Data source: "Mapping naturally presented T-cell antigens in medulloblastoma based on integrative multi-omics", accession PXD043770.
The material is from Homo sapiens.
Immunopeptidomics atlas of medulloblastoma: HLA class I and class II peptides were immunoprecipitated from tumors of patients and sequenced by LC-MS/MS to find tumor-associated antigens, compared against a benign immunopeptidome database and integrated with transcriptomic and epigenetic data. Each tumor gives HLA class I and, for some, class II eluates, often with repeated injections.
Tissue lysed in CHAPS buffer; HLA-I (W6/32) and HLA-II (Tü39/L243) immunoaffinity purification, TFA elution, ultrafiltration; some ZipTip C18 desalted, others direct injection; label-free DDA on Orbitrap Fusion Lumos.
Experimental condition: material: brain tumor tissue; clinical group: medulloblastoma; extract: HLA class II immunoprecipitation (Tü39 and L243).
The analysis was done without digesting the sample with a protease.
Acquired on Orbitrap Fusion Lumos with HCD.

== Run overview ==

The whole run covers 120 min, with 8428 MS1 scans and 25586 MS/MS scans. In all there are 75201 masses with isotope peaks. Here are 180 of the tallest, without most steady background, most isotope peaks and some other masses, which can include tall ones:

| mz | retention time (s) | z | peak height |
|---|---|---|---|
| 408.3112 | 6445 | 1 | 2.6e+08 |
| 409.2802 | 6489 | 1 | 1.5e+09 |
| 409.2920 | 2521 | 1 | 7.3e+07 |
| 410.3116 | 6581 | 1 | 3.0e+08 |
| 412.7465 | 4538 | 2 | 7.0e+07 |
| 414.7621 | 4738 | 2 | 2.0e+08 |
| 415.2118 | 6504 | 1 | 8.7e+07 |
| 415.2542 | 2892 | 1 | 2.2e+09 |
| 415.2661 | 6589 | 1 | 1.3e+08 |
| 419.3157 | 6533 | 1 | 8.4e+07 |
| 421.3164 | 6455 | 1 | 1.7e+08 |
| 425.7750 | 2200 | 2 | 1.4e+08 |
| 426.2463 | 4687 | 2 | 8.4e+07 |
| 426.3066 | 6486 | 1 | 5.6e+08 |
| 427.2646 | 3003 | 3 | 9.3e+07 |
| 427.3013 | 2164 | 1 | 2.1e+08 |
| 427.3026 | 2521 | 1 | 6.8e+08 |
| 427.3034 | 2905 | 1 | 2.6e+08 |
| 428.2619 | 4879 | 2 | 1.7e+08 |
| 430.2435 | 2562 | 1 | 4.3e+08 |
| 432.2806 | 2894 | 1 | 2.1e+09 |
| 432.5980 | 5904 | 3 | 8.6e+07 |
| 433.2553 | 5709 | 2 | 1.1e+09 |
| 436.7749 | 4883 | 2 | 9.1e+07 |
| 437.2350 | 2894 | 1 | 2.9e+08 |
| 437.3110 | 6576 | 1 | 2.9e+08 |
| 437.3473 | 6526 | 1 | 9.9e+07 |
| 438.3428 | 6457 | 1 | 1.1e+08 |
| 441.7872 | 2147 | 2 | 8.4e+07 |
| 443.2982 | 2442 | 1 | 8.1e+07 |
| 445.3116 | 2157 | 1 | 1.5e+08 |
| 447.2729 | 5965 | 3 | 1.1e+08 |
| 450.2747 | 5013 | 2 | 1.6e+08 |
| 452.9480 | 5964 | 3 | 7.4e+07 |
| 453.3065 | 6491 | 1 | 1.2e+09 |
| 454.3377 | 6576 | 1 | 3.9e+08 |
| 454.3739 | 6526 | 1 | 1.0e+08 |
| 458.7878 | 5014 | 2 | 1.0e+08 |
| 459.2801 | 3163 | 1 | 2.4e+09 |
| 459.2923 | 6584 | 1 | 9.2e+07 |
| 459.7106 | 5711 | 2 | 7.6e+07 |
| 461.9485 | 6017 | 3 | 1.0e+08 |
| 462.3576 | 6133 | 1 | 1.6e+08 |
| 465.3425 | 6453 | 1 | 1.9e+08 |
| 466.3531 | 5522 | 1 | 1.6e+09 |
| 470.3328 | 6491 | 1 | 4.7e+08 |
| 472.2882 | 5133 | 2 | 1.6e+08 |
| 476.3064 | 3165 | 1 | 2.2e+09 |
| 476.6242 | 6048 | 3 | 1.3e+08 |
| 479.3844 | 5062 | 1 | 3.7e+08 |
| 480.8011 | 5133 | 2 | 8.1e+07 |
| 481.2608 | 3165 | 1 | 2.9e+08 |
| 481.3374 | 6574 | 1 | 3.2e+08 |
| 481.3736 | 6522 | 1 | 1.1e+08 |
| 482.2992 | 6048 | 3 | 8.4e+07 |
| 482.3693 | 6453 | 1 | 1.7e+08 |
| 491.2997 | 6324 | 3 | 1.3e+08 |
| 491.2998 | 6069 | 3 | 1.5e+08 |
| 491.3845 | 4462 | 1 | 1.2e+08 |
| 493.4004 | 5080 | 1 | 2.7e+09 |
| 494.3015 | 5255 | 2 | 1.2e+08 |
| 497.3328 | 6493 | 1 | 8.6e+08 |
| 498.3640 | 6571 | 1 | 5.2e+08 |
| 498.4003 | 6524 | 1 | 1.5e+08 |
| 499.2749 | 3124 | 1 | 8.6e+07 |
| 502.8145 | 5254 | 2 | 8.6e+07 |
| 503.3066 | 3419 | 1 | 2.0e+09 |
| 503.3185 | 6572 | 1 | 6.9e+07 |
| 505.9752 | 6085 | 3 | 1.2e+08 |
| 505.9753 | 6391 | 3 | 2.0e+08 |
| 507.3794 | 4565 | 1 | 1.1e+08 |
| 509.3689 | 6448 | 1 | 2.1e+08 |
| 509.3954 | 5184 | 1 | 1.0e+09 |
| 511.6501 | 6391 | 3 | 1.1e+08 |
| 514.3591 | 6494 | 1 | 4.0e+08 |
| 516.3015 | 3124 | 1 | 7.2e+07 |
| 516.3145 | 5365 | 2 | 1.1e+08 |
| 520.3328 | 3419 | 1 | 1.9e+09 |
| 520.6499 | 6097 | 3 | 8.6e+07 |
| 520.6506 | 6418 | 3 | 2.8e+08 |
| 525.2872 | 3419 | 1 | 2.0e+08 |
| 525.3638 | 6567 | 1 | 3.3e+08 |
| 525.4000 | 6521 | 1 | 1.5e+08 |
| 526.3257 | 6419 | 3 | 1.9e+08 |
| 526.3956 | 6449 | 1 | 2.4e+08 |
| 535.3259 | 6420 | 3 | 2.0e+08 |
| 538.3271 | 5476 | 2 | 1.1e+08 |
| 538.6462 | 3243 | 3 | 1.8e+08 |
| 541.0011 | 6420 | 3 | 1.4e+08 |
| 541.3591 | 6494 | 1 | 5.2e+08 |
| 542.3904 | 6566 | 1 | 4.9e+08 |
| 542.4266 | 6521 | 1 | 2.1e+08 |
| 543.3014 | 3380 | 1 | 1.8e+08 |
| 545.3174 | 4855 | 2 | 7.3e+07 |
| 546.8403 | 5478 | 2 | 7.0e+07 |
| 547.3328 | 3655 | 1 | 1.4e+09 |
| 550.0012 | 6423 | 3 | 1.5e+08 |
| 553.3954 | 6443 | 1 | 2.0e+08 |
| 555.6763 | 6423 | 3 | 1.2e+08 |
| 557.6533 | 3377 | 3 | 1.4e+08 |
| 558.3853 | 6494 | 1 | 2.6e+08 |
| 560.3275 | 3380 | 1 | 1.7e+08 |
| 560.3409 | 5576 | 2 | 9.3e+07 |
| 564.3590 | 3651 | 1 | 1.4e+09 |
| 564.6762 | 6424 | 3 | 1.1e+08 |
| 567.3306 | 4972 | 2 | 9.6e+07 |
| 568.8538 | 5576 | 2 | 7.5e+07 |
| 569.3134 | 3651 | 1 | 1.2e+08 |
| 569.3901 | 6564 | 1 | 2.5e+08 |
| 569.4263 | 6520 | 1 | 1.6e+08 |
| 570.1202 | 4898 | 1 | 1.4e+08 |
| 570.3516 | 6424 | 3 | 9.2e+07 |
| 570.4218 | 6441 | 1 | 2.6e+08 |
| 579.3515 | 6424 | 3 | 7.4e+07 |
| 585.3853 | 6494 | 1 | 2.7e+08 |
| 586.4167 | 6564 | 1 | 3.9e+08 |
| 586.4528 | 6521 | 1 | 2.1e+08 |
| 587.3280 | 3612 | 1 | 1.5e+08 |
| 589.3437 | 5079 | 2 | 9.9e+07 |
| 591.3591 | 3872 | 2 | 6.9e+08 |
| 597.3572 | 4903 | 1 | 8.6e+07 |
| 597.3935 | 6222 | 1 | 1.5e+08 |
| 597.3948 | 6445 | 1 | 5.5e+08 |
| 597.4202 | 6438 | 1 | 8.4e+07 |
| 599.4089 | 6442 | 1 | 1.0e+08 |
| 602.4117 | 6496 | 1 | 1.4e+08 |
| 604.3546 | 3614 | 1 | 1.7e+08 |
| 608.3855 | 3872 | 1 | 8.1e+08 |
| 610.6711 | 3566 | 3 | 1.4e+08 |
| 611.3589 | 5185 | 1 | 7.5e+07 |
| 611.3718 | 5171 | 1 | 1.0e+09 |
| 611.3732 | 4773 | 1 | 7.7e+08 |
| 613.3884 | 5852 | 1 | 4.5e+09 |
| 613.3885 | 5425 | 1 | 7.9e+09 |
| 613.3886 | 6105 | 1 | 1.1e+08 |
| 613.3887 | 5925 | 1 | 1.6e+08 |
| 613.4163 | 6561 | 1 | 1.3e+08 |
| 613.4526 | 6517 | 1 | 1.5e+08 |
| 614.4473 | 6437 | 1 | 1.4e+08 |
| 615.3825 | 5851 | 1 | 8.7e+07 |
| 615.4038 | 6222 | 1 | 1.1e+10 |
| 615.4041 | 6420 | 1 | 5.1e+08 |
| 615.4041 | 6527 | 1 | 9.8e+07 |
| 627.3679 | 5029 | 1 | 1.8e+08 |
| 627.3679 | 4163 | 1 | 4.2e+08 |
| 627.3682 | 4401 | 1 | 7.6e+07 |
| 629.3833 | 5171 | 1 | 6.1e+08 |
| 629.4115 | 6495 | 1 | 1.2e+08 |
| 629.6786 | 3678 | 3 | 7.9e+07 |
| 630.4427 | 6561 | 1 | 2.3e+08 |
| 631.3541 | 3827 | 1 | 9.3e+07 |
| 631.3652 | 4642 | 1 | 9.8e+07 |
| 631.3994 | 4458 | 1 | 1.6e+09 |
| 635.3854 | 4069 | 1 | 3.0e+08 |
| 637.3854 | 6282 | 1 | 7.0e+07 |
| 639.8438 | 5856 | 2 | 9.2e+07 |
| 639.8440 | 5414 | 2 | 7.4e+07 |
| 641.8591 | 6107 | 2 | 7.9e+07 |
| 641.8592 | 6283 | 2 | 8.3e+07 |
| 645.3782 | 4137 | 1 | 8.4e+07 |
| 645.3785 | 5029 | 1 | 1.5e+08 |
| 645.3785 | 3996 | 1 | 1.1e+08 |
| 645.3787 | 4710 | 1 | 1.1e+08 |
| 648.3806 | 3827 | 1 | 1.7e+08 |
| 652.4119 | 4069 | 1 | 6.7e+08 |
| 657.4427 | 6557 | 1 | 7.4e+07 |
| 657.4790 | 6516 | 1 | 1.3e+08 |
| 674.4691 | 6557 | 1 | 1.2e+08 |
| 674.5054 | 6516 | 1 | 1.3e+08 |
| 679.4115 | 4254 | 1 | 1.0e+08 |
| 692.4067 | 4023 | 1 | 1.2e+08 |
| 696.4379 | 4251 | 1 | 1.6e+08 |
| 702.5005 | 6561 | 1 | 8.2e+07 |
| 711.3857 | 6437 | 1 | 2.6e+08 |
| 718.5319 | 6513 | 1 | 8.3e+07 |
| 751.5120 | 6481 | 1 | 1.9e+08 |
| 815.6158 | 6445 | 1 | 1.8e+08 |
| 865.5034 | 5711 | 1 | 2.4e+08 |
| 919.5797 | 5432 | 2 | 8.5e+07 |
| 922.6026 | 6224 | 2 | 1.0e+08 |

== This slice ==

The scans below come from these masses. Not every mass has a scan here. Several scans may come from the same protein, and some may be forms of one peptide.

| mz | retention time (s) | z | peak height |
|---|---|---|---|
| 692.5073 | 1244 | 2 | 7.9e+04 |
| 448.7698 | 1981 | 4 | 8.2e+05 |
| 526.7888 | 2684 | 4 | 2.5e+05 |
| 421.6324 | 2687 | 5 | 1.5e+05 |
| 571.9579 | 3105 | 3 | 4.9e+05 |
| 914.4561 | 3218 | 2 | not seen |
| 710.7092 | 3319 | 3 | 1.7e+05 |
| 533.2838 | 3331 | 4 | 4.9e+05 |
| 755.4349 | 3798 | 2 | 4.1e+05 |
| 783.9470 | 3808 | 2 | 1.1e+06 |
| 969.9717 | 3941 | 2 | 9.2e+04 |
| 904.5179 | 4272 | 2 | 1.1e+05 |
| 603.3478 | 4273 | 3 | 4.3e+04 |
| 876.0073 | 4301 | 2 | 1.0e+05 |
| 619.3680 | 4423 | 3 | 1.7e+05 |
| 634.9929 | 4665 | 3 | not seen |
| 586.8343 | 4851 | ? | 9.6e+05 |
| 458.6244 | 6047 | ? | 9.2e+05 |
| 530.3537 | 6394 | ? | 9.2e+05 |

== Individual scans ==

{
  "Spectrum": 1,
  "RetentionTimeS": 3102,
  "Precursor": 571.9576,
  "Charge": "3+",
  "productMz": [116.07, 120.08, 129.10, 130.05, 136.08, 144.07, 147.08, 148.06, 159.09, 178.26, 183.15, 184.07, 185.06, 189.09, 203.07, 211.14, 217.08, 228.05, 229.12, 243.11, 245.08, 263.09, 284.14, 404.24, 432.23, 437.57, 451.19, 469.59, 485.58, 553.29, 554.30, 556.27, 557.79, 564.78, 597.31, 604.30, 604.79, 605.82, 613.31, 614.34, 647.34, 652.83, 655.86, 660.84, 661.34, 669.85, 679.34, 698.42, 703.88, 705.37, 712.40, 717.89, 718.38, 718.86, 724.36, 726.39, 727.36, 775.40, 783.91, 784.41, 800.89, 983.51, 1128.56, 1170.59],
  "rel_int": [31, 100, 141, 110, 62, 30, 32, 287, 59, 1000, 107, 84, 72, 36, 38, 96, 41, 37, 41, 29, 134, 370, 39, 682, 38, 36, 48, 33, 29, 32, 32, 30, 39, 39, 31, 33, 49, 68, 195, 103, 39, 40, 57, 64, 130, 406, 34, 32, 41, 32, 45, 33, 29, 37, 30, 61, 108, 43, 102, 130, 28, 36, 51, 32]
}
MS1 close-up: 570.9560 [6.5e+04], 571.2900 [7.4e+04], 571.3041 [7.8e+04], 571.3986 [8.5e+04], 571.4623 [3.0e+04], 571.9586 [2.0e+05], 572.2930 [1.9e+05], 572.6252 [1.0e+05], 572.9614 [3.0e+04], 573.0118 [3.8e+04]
Peptide: LPWGYKHTLNQIDE
Confidence in the match: confident
Explained peaks: {"y1-H2O": 130.05, "Y immonium": 136.08, "y1": 148.06, "W immonium": 159.09, "a2": 183.15, "b2": 211.14, "y2-H2O": 245.08, "y2": 263.09, "b10-NH3++": 597.31, "b10++": 605.82, "b11-H2O++": 660.84, "b11-NH3++": 661.34, "b11++": 669.85, "b12++": 726.39, "b13-NH3++": 775.40, "b13++": 783.91, "b13++ 13C": 784.41, "y13++": 800.89, "b8": 983.51}

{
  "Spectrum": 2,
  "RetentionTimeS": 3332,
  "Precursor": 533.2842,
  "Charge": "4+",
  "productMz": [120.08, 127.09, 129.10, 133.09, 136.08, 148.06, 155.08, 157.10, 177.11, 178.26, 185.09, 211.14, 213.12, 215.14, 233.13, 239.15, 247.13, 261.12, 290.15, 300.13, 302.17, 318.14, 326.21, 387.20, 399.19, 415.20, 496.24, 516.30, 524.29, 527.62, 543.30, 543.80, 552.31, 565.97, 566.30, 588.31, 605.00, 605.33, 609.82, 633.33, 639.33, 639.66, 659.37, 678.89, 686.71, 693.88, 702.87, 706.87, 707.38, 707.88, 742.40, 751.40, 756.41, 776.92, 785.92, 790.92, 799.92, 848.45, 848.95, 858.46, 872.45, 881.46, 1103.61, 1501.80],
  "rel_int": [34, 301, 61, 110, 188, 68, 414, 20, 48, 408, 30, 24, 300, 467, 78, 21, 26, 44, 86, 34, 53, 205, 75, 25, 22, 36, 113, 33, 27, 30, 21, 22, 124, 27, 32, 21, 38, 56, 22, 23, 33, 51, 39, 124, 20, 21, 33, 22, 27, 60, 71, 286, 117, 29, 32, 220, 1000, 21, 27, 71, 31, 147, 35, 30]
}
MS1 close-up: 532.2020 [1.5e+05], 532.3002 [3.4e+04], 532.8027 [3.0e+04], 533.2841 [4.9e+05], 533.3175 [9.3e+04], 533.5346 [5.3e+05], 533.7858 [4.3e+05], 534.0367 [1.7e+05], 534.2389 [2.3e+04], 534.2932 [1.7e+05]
Peptide: GPYPPSVDWRKKGNFVSPV
Confidence in the match: probable
Explained peaks: {"F immonium": 120.08, "a2": 127.09, "Y immonium": 136.08, "b2": 155.08, "y2": 215.14, "a3": 290.15, "b3-H2O": 300.13, "y3": 302.17, "b3": 318.14, "a4": 387.20, "int PSVD": 399.19, "b4": 415.20, "int PPSVD": 496.24, "y16+++": 605.00, "y16+++ 13C": 605.33, "b17+++": 639.33, "b17+++ 13C": 639.66, "y12-H2O++": 707.88, "y15++": 858.46}

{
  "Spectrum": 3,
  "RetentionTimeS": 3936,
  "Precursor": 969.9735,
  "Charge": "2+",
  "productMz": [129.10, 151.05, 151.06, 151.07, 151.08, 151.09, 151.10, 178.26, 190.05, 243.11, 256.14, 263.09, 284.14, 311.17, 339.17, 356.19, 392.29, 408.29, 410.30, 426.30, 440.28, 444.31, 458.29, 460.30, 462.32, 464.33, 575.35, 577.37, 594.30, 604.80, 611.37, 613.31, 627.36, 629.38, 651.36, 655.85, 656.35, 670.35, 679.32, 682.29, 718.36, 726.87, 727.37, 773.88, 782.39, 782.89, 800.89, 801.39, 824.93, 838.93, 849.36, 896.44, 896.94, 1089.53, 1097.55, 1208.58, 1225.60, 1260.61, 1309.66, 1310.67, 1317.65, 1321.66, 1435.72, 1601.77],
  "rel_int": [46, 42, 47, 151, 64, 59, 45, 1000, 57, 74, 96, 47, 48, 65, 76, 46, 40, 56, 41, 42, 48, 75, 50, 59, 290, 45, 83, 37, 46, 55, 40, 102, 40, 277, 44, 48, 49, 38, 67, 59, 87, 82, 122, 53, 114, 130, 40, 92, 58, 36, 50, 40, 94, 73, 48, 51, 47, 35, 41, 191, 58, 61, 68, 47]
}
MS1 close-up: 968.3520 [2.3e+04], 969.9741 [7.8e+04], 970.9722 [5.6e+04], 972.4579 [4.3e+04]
Relative to scan 1, this peptide measures about 225.08 Da heavier. The peaks in common include that scan's y2 and y13++. Shifted by that mass, divided by the ion's charge: scan 1's b8 to 1208.58 (b10 here), b10++ to 718.36 (b12++ here), b11++ to 782.39 (b13++ here), b12++ to 838.93 (b14++ here), b13++ to 896.44 (b15++ here).
Peptide: (pyro)-QNLPWGYKHTLNQIDE
Confidence in the match: confident
Explained peaks: {"y2": 263.09, "a3": 311.17, "b3": 339.17, "b10++": 604.80, "b6": 679.32, "b12++": 718.36, "b13-NH3++": 773.88, "b13++": 782.39, "b13++ 13C": 782.89, "y13++": 800.89, "b14++": 838.93, "b15++": 896.44, "b9-H2O": 1089.53, "y9": 1097.55, "b10": 1208.58, "y10": 1260.61, "y11": 1317.65, "b11": 1321.66, "b12": 1435.72}

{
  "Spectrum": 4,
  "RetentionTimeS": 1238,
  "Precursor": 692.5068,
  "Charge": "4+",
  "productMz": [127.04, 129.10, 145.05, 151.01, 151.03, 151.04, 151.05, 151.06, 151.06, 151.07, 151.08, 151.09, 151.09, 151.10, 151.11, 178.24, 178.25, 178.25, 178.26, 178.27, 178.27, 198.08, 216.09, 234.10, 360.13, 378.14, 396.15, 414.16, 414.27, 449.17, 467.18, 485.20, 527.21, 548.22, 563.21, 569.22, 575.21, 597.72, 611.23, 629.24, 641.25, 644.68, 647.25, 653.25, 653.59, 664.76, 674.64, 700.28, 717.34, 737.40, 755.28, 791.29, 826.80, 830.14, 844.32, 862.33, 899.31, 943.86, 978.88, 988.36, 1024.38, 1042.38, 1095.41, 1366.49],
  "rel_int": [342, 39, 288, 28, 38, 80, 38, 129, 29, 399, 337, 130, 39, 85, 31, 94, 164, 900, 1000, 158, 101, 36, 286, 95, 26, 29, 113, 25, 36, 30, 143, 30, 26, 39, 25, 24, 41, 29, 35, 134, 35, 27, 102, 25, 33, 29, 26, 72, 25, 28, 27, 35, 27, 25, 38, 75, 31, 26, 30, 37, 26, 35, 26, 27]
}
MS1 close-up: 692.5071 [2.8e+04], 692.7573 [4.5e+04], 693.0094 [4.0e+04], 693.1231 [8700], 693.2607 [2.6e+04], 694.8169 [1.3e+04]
Peptide: no peptide assigned

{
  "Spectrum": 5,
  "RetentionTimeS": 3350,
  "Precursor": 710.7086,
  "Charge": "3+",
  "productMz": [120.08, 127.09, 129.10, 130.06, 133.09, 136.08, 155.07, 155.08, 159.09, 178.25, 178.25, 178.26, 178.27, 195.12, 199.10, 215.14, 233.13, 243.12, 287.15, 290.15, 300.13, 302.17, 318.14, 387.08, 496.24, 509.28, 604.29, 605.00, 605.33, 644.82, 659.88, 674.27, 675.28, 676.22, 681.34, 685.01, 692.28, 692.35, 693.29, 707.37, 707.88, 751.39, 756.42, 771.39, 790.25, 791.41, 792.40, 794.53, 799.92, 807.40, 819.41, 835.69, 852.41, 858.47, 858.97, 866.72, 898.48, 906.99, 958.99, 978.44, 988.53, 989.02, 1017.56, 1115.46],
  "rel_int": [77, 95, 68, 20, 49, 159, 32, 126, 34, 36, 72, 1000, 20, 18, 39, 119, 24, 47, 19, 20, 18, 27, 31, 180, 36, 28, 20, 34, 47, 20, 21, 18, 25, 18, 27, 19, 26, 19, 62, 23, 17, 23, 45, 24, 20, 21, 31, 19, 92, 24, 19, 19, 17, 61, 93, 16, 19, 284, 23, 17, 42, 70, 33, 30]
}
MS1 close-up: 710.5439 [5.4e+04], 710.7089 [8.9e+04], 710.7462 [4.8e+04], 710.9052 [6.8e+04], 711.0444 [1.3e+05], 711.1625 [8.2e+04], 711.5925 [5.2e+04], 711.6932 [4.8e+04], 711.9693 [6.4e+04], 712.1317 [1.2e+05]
Same neutral mass as scan 2, at another charge and at about the same time. Recurring here: scan 2's b2, b3, y2, y3, y15++ and y16+++.
Peptide: GPYPPSVDWRKKGNFVSPV
Confidence in the match: probable
Explained peaks: {"F immonium": 120.08, "a2": 127.09, "Y immonium": 136.08, "b2": 155.08, "W immonium": 159.09, "y2": 215.14, "a3": 290.15, "b3-H2O": 300.13, "y3": 302.17, "b3": 318.14, "int PPSVD": 496.24, "y16+++": 605.00, "y16+++ 13C": 605.33, "y12-H2O++": 707.88, "y15++": 858.47, "y15++ 13C": 858.97, "y16-NH3++": 898.48, "y16++": 906.99, "y17++": 988.53, "y17++ 13C": 989.02}

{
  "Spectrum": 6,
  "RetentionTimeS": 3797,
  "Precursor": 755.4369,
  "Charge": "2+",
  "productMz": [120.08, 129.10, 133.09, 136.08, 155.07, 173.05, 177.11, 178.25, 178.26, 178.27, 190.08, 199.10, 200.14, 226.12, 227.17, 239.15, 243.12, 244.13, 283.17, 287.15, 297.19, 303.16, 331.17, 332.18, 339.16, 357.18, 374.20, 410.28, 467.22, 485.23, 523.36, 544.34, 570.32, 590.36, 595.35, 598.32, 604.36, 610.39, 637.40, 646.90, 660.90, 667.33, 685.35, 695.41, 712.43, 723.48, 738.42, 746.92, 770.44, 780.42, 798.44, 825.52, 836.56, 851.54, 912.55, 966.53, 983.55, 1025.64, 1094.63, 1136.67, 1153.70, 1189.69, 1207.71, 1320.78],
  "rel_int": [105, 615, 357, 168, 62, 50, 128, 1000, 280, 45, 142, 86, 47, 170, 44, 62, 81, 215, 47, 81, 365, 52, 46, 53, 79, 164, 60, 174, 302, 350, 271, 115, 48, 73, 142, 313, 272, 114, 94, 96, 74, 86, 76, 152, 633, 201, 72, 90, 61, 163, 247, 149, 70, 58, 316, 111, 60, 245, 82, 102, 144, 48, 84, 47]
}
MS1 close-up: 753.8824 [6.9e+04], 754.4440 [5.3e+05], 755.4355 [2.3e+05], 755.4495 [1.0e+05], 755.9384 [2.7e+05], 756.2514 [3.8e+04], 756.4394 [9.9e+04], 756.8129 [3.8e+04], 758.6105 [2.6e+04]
Peptide: (ac)-ADKQISLPAKLING
Confidence in the match: confident
Explained peaks: {"y2-NH3": 173.05, "y2": 190.08, "int AK": 200.14, "int LI": 227.17, "int DK": 244.13, "int PAK": 297.19, "y3": 303.16, "b3-H2O": 339.16, "b3": 357.18, "int LPAK": 410.28, "b4-H2O": 467.22, "b4": 485.23, "int PAKLI": 523.36, "y5": 544.34, "a5": 570.32, "b11-H2O++": 595.35, "b5": 598.32, "b11++": 604.36, "int PAKLIN": 637.40, "b12++": 660.90, "b6-H2O": 667.33, "b6": 685.35, "y7-NH3": 695.41, "y7": 712.43, "prec-NH3++": 746.92, "a7": 770.44, "b7-H2O": 780.42, "b7": 798.44, "y8": 825.52, "y9": 912.55, "b9": 966.53, "y10": 1025.64, "b10": 1094.63, "y11-NH3": 1136.67, "y11": 1153.70, "b11-H2O": 1189.69, "b11": 1207.71, "b12": 1320.78}

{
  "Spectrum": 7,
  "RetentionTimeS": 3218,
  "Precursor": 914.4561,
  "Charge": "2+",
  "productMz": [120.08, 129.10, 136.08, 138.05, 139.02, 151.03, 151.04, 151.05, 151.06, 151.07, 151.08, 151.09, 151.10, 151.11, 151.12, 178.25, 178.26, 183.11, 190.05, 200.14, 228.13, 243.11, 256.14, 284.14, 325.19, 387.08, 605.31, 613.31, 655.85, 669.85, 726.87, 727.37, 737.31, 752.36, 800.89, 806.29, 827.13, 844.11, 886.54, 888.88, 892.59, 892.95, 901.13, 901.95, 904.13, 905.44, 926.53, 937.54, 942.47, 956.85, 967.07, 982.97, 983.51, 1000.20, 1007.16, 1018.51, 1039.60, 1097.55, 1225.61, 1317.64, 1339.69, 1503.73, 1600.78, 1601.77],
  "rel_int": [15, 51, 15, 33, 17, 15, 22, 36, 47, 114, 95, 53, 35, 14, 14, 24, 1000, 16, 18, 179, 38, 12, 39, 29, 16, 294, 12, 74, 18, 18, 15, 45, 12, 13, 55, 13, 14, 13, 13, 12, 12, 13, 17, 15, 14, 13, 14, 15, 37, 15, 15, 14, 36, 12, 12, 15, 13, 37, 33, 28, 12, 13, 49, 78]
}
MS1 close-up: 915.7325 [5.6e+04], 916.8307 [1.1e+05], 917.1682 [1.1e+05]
Against scan 1, the neutral mass is about 114.05 Da heavier. Shared peaks include scan 1's y13++. Moved by the same mass, divided by the ion's charge: scan 1's b2 to 325.19 (b3 here), b8 to 1097.55 (b9 here), b11++ to 726.87 (b12++ here).
Peptide: NLPWGYKHTLNQIDE
Confidence in the match: probable
Explained peaks: {"Y immonium": 136.08, "a2": 200.14, "b2": 228.13, "b3": 325.19, "b12++": 726.87, "y12++": 752.36, "y13++": 800.89, "prec-H2O++": 905.44, "b9": 1097.55, "y11": 1317.64, "y13": 1600.78, "y13 13C": 1601.77}

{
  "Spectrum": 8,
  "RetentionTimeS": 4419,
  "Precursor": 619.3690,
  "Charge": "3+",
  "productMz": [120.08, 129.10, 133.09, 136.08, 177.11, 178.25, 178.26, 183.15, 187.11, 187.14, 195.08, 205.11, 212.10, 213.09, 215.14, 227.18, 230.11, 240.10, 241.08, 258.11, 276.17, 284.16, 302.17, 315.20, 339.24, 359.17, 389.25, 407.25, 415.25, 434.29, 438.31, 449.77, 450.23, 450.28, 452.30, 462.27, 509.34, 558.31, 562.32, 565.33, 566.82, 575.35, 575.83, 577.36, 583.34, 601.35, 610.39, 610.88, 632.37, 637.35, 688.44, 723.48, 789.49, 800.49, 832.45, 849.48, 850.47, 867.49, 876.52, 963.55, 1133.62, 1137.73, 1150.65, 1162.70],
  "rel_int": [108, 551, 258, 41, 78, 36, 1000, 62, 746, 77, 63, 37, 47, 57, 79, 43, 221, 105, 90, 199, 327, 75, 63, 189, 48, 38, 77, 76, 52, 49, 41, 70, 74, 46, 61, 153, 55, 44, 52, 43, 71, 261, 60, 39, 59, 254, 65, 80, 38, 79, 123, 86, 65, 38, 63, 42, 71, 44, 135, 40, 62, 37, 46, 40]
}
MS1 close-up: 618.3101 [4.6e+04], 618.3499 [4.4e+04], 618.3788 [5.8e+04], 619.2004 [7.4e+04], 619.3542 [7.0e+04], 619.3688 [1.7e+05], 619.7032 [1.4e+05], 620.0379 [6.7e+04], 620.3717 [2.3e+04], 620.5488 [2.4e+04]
Peptide: QEPIKVATLSTLLFKPA
Confidence in the match: confident
Explained peaks: {"F immonium": 120.08, "y2": 187.11, "a2": 230.11, "b2-H2O": 240.10, "b2-NH3": 241.08, "b2": 258.11, "int TLS-H2O": 284.16, "int TLS": 302.17, "y3": 315.20, "int PIK": 339.24, "int LFK": 389.25, "int LSTL": 415.25, "int PIKV": 438.31, "b4-H2O": 450.23, "y4": 462.27, "int PIKVA": 509.34, "y5": 575.35, "b11-H2O++": 575.83, "int PIKVAT": 610.39, "b12-H2O++": 632.37, "y6": 688.44, "y7": 789.49, "b8-H2O": 849.48, "b8-NH3": 850.47, "b8": 867.49, "y8": 876.52, "b9-NH3": 963.55, "b11-H2O": 1150.65}

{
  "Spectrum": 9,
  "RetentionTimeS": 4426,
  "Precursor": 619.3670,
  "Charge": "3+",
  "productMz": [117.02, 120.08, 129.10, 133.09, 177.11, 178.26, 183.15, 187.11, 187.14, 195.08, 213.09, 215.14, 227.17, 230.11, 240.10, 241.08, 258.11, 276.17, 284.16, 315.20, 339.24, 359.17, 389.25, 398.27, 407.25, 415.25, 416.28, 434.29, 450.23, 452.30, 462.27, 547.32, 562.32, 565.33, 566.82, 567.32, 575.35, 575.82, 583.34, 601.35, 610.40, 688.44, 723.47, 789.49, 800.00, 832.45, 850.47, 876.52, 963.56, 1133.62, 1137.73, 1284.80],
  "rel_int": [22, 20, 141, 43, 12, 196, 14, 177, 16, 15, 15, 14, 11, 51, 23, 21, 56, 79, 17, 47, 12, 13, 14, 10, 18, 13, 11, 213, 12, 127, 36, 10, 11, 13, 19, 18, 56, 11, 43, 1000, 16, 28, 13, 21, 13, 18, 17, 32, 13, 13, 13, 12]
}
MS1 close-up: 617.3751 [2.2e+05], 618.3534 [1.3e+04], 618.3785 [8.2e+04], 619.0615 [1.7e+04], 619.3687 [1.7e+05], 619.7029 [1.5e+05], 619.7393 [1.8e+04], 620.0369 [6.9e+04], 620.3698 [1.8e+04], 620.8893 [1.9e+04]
The same precursor as scan 8 and at about the same time. Recurring here: scan 8's b2, y2, y3, y4, y5, y6, y7 and y8.
Peptide: QEPIKVATLSTLLFKPA
Confidence in the match: confident
Explained peaks: {"F immonium": 120.08, "y2": 187.11, "a2": 230.11, "b2-H2O": 240.10, "b2-NH3": 241.08, "b2": 258.11, "y3": 315.20, "int PIK": 339.24, "int LFK": 389.25, "int LSTL": 415.25, "b4-H2O": 450.23, "y4": 462.27, "y5": 575.35, "b11-H2O++": 575.82, "int PIKVAT": 610.40, "y6": 688.44, "y7": 789.49, "y15++": 800.00, "b8-NH3": 850.47, "y8": 876.52, "b9-NH3": 963.56}

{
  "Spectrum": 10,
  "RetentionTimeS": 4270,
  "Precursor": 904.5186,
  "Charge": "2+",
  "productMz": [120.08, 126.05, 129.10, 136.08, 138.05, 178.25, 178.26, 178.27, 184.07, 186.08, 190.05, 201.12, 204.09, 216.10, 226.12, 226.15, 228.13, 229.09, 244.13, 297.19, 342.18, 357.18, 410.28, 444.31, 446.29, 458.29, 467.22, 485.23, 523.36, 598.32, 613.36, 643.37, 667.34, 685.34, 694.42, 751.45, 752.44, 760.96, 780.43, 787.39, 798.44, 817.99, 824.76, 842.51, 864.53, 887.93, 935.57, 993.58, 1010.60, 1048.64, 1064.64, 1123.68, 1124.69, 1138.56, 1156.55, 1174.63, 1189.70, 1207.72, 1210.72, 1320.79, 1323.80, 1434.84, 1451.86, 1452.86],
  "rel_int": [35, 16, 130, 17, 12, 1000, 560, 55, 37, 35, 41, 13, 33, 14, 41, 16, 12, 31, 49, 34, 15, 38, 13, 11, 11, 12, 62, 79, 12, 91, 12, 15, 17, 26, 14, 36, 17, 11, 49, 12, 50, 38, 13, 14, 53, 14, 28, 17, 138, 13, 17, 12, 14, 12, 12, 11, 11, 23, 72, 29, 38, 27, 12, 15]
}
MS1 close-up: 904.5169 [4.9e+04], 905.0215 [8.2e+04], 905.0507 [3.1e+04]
Relative to scan 6, the neutral mass is about 298.16 Da heavier. Recurring here: that scan's b3, b4, b5, b6, b7, b11 and b12. Moved by the same mass: scan 6's y5 to 842.51 (y9 here), y7 to 1010.60 (y11 here), y8 to 1123.68 (y12 here), y9 to 1210.72 (y13 here), y10 to 1323.80 (y14 here).
Peptide: (ac)-ADKQISLPAKLINGGIAG
Confidence in the match: confident
Explained peaks: {"int GGI": 228.13, "int NGG": 229.09, "int PAK": 297.19, "int INGG": 342.18, "b3": 357.18, "int LPAK": 410.28, "b4-H2O": 467.22, "b4": 485.23, "int PAKLI": 523.36, "b5": 598.32, "b6-H2O": 667.34, "b6": 685.34, "b7-H2O": 780.43, "b7": 798.44, "y9": 842.51, "y11-NH3": 993.58, "y11": 1010.60, "y12": 1123.68, "y12 13C": 1124.69, "b11-H2O": 1189.70, "b11": 1207.72, "y13": 1210.72, "b12": 1320.79, "y14": 1323.80, "b13": 1434.84, "y15": 1451.86, "y15 13C": 1452.86}

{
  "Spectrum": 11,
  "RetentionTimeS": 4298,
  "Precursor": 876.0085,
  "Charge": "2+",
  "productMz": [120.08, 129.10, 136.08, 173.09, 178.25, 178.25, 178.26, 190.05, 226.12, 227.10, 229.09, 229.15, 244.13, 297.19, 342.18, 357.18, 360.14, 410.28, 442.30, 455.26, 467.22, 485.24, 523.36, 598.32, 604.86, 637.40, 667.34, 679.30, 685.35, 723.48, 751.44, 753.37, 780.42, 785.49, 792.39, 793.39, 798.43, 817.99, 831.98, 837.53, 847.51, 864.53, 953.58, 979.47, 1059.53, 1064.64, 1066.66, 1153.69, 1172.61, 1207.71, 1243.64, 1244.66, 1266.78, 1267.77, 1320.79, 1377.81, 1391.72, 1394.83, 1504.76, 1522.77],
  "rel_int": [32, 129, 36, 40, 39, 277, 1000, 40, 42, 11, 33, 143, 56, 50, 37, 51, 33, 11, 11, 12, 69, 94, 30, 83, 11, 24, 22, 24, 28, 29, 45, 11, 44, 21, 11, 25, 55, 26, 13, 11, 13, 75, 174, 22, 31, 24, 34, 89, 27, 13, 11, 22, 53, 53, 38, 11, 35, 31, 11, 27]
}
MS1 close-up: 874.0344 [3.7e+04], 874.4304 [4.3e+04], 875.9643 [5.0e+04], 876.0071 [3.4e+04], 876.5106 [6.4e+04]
Against scan 10, the neutral mass is about 57.02 Da lighter. Recurring here: that scan's b3, b4, b5, b6, b7, b11 and b12. Moved by the same mass: scan 10's y9 to 785.49 (y8 here), y11 to 953.58 (y10 here), y12 to 1066.66 (y11 here), y13 to 1153.69 (y12 here), y14 to 1266.78 (y13 here).
Peptide: (ac)-ADKQISLPAKLINGGIA
Confidence in the match: confident
Explained peaks: {"int NGG": 229.09, "int PAK": 297.19, "int INGG": 342.18, "b3": 357.18, "int LPAK": 410.28, "b4-H2O": 467.22, "b4": 485.24, "int PAKLI": 523.36, "b5": 598.32, "int PAKLIN": 637.40, "b6-H2O": 667.34, "b6": 685.35, "b7-H2O": 780.42, "y8": 785.49, "b7": 798.43, "y10": 953.58, "y11": 1066.66, "y12": 1153.69, "b11": 1207.71, "y13": 1266.78, "y13 13C": 1267.77, "b12": 1320.79, "y14-NH3": 1377.81, "y14": 1394.83}

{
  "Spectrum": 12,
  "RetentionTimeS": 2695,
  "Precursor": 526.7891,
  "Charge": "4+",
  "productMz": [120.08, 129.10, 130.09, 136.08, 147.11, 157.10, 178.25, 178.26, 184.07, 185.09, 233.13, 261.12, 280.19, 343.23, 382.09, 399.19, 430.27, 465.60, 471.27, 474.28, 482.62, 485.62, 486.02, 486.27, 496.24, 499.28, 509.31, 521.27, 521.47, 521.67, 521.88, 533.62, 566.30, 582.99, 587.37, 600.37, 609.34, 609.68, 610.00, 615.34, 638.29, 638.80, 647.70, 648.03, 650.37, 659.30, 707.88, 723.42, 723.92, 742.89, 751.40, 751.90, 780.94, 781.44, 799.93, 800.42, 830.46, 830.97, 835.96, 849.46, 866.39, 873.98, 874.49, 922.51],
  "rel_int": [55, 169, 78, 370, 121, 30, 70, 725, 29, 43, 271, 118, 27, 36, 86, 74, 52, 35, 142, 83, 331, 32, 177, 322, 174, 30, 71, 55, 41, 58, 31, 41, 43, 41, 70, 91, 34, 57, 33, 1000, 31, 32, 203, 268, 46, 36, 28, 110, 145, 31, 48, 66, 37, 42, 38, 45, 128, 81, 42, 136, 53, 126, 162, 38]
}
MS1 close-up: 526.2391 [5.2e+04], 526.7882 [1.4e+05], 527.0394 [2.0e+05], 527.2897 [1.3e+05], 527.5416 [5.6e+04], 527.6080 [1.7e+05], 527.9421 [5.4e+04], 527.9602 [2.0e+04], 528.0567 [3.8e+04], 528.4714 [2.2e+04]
Peptide: YPPSVDWRKKGNFVSPVK
Confidence in the match: confident
Explained peaks: {"F immonium": 120.08, "y1-H2O": 129.10, "y1-NH3": 130.09, "Y immonium": 136.08, "y1": 147.11, "int PS-CO": 157.10, "int PS": 185.09, "a2": 233.13, "b2": 261.12, "y3": 343.23, "int PSVD": 399.19, "y4": 430.27, "y12+++": 482.62, "y17++++": 486.02, "y17++++ 13C": 486.27, "int PPSVD": 496.24, "y15+++": 582.99, "y16+++": 615.34, "y17+++": 647.70, "y17+++ 13C": 648.03, "b6": 659.30, "y12++": 723.42, "y12++ 13C": 723.92, "y13++": 780.94, "y13++ 13C": 781.44, "y15++": 873.98, "y15++ 13C": 874.49, "y16++": 922.51}

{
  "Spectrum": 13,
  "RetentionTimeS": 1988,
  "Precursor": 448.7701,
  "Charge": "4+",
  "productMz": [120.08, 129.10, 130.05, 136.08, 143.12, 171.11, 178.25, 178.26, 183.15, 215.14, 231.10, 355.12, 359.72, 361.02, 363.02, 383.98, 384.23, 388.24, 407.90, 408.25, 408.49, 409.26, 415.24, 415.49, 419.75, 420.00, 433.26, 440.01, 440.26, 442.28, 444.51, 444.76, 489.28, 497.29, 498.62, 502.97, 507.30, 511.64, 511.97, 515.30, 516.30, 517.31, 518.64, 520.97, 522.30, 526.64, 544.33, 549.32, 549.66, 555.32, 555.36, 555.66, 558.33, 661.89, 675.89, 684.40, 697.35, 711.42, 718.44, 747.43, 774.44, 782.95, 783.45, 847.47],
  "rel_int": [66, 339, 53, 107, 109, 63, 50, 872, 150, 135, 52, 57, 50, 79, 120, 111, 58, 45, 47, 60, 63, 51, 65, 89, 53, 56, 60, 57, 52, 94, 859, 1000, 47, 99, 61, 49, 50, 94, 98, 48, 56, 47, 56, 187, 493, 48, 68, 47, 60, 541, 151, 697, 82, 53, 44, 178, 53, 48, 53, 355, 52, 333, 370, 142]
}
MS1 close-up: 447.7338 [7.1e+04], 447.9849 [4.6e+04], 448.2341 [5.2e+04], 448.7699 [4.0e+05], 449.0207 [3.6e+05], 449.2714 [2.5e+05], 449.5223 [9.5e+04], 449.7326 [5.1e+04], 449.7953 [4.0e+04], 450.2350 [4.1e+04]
Peptide: KVASFRKKYELRAPV
Confidence in the match: confident
Explained peaks: {"F immonium": 120.08, "Y immonium": 136.08, "y2": 215.14, "b7++": 409.26, "y4": 442.28, "prec-NH3++++": 444.51, "prec-NH3++++ 13C": 444.76, "y12+++": 498.62, "b12+++": 502.97, "b5-H2O": 515.30, "y13+++": 522.30, "b13+++": 526.64, "y14+++": 555.32, "y5": 555.36, "y14+++ 13C": 555.66, "y6": 684.40, "y12++": 747.43, "y13-NH3++": 774.44, "y13++": 782.95, "y13++ 13C": 783.45, "y7": 847.47}

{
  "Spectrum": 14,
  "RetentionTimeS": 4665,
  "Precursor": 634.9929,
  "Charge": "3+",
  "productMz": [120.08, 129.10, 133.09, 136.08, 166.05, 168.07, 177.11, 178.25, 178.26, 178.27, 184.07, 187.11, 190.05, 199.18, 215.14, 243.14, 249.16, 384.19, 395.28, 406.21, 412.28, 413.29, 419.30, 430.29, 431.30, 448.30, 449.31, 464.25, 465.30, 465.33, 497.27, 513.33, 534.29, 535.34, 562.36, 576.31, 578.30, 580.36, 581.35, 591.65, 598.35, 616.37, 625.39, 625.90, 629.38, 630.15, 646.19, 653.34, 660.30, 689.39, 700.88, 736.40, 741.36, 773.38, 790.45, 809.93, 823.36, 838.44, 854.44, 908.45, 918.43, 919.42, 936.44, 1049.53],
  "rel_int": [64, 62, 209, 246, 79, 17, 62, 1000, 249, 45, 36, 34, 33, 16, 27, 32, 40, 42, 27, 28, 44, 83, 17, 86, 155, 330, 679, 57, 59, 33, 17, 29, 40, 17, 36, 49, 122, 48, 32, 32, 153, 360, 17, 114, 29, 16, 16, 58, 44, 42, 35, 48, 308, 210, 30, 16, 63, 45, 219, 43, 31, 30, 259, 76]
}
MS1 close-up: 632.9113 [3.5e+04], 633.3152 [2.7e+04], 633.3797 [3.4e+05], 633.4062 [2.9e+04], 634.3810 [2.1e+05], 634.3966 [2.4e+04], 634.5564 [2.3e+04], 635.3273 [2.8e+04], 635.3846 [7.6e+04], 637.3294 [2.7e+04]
Peptide: LPSQAFEYILYNKGIM(ox)
Confidence in the match: confident
Explained peaks: {"F immonium": 120.08, "Y immonium": 136.08, "y1": 166.05, "y2-CH4SO": 215.14, "int PSQA": 384.19, "int YNK": 406.21, "y4": 464.25, "b5": 497.27, "y5": 578.30, "int PSQAFE": 660.30, "y6": 741.36, "b7": 773.38, "y7-CH4SO": 790.45, "y7": 854.44, "a8": 908.45, "b8-H2O": 918.43, "b8-NH3": 919.42, "b8": 936.44, "b9": 1049.53}

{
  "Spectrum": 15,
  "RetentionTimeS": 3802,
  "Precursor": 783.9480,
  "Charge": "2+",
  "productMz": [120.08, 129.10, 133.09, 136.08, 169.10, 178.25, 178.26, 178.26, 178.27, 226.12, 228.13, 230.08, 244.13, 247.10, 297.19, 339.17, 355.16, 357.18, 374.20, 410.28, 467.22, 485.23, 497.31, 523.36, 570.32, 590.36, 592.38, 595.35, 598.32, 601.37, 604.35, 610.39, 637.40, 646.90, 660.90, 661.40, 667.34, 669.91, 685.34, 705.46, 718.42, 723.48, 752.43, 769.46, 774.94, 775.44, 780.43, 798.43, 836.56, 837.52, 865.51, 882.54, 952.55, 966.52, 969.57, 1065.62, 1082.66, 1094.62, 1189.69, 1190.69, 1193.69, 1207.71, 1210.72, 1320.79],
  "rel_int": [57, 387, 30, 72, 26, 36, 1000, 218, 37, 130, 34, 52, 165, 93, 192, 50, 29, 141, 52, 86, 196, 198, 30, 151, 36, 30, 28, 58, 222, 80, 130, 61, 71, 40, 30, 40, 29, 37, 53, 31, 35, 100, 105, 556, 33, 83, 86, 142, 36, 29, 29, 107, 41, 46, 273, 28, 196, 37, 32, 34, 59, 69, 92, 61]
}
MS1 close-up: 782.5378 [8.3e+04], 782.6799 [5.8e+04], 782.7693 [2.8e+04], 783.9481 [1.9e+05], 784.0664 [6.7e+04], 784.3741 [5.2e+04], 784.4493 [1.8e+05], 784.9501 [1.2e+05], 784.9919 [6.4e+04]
Against scan 6, this peptide measures about 57.02 Da heavier. Shared peaks include scan 6's b5, b7, b9, b10, b11, b11++, b12 and b12++. Shifted by that mass: that scan's y2 to 247.10 (y3 here), y5 to 601.37 (y6 here), y7 to 769.46 (y8 here), y8 to 882.54 (y9 here), y9 to 969.57 (y10 here).
Peptide: (ac)-ADKQISLPAKLINGG
Confidence in the match: confident
Explained peaks: {"int PA": 169.10, "int IN": 228.13, "y3-NH3": 230.08, "int DK": 244.13, "y3": 247.10, "int PAK": 297.19, "b3-H2O": 339.17, "b3": 357.18, "int LPAK": 410.28, "b4-H2O": 467.22, "b4": 485.23, "int PAKLI": 523.36, "a5": 570.32, "b11-H2O++": 595.35, "b5": 598.32, "y6": 601.37, "b11++": 604.35, "int PAKLIN": 637.40, "b12++": 660.90, "y13-NH3++": 661.40, "b6-H2O": 667.34, "y13++": 669.91, "y14-H2O++": 718.42, "y8-NH3": 752.43, "y8": 769.46, "prec-H2O++": 774.94, "prec-NH3++": 775.44, "b7-H2O": 780.43, "b7": 798.43, "y9-NH3": 865.51, "y9": 882.54, "y10-NH3": 952.55, "b9": 966.52, "y10": 969.57, "y11-NH3": 1065.62, "y11": 1082.66, "b10": 1094.62, "b11-H2O": 1189.69, "b11-NH3": 1190.69, "y12-NH3": 1193.69, "b11": 1207.71, "y12": 1210.72, "b12": 1320.79}

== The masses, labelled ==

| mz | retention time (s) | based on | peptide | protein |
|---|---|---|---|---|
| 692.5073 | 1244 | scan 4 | unknown | - |
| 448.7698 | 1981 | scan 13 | KVASFRKKYELRAPV | PEBP1 |
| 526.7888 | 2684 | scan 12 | YPPSVDWRKKGNFVSPVK | CTSH |
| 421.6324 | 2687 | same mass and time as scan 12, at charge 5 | YPPSVDWRKKGNFVSPVK | CTSH |
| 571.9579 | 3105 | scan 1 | LPWGYKHTLNQIDE | AHSG |
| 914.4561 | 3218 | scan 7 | NLPWGYKHTLNQIDE | AHSG |
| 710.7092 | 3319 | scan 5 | GPYPPSVDWRKKGNFVSPV | CTSH |
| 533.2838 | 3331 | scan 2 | GPYPPSVDWRKKGNFVSPV | CTSH |
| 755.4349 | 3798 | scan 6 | (ac)-ADKQISLPAKLING | SLC25A22 |
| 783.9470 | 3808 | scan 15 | (ac)-ADKQISLPAKLINGG | SLC25A22 |
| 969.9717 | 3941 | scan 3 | (pyro)-QNLPWGYKHTLNQIDE | AHSG |
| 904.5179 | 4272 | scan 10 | (ac)-ADKQISLPAKLINGGIAG | SLC25A22 |
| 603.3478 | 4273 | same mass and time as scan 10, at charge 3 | (ac)-ADKQISLPAKLINGGIAG | SLC25A22 |
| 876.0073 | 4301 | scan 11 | (ac)-ADKQISLPAKLINGGIA | SLC25A22 |
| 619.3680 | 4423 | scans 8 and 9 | QEPIKVATLSTLLFKPA | VSIG4 |
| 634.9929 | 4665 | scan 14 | LPSQAFEYILYNKGIM(ox) | CTSH |
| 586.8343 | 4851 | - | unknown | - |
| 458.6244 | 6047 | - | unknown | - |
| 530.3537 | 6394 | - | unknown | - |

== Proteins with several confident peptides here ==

- Scans 1, 3 and 7: 3 peptides of Alpha-2-HS-glycoprotein (AHSG, P02765). These scans cover residues 50-65 of its 367 residues.
- Scans 2, 5, 12 and 14: 3 peptides of Pro-cathepsin H (CTSH, P09668). These scans cover residues 114-133 and 185-200 of its 335 residues.
- Scans 6, 10, 11 and 15: 4 peptides of Mitochondrial glutamate carrier 1 (SLC25A22, Q9H936). These scans cover residues 2-19 of its 323 residues.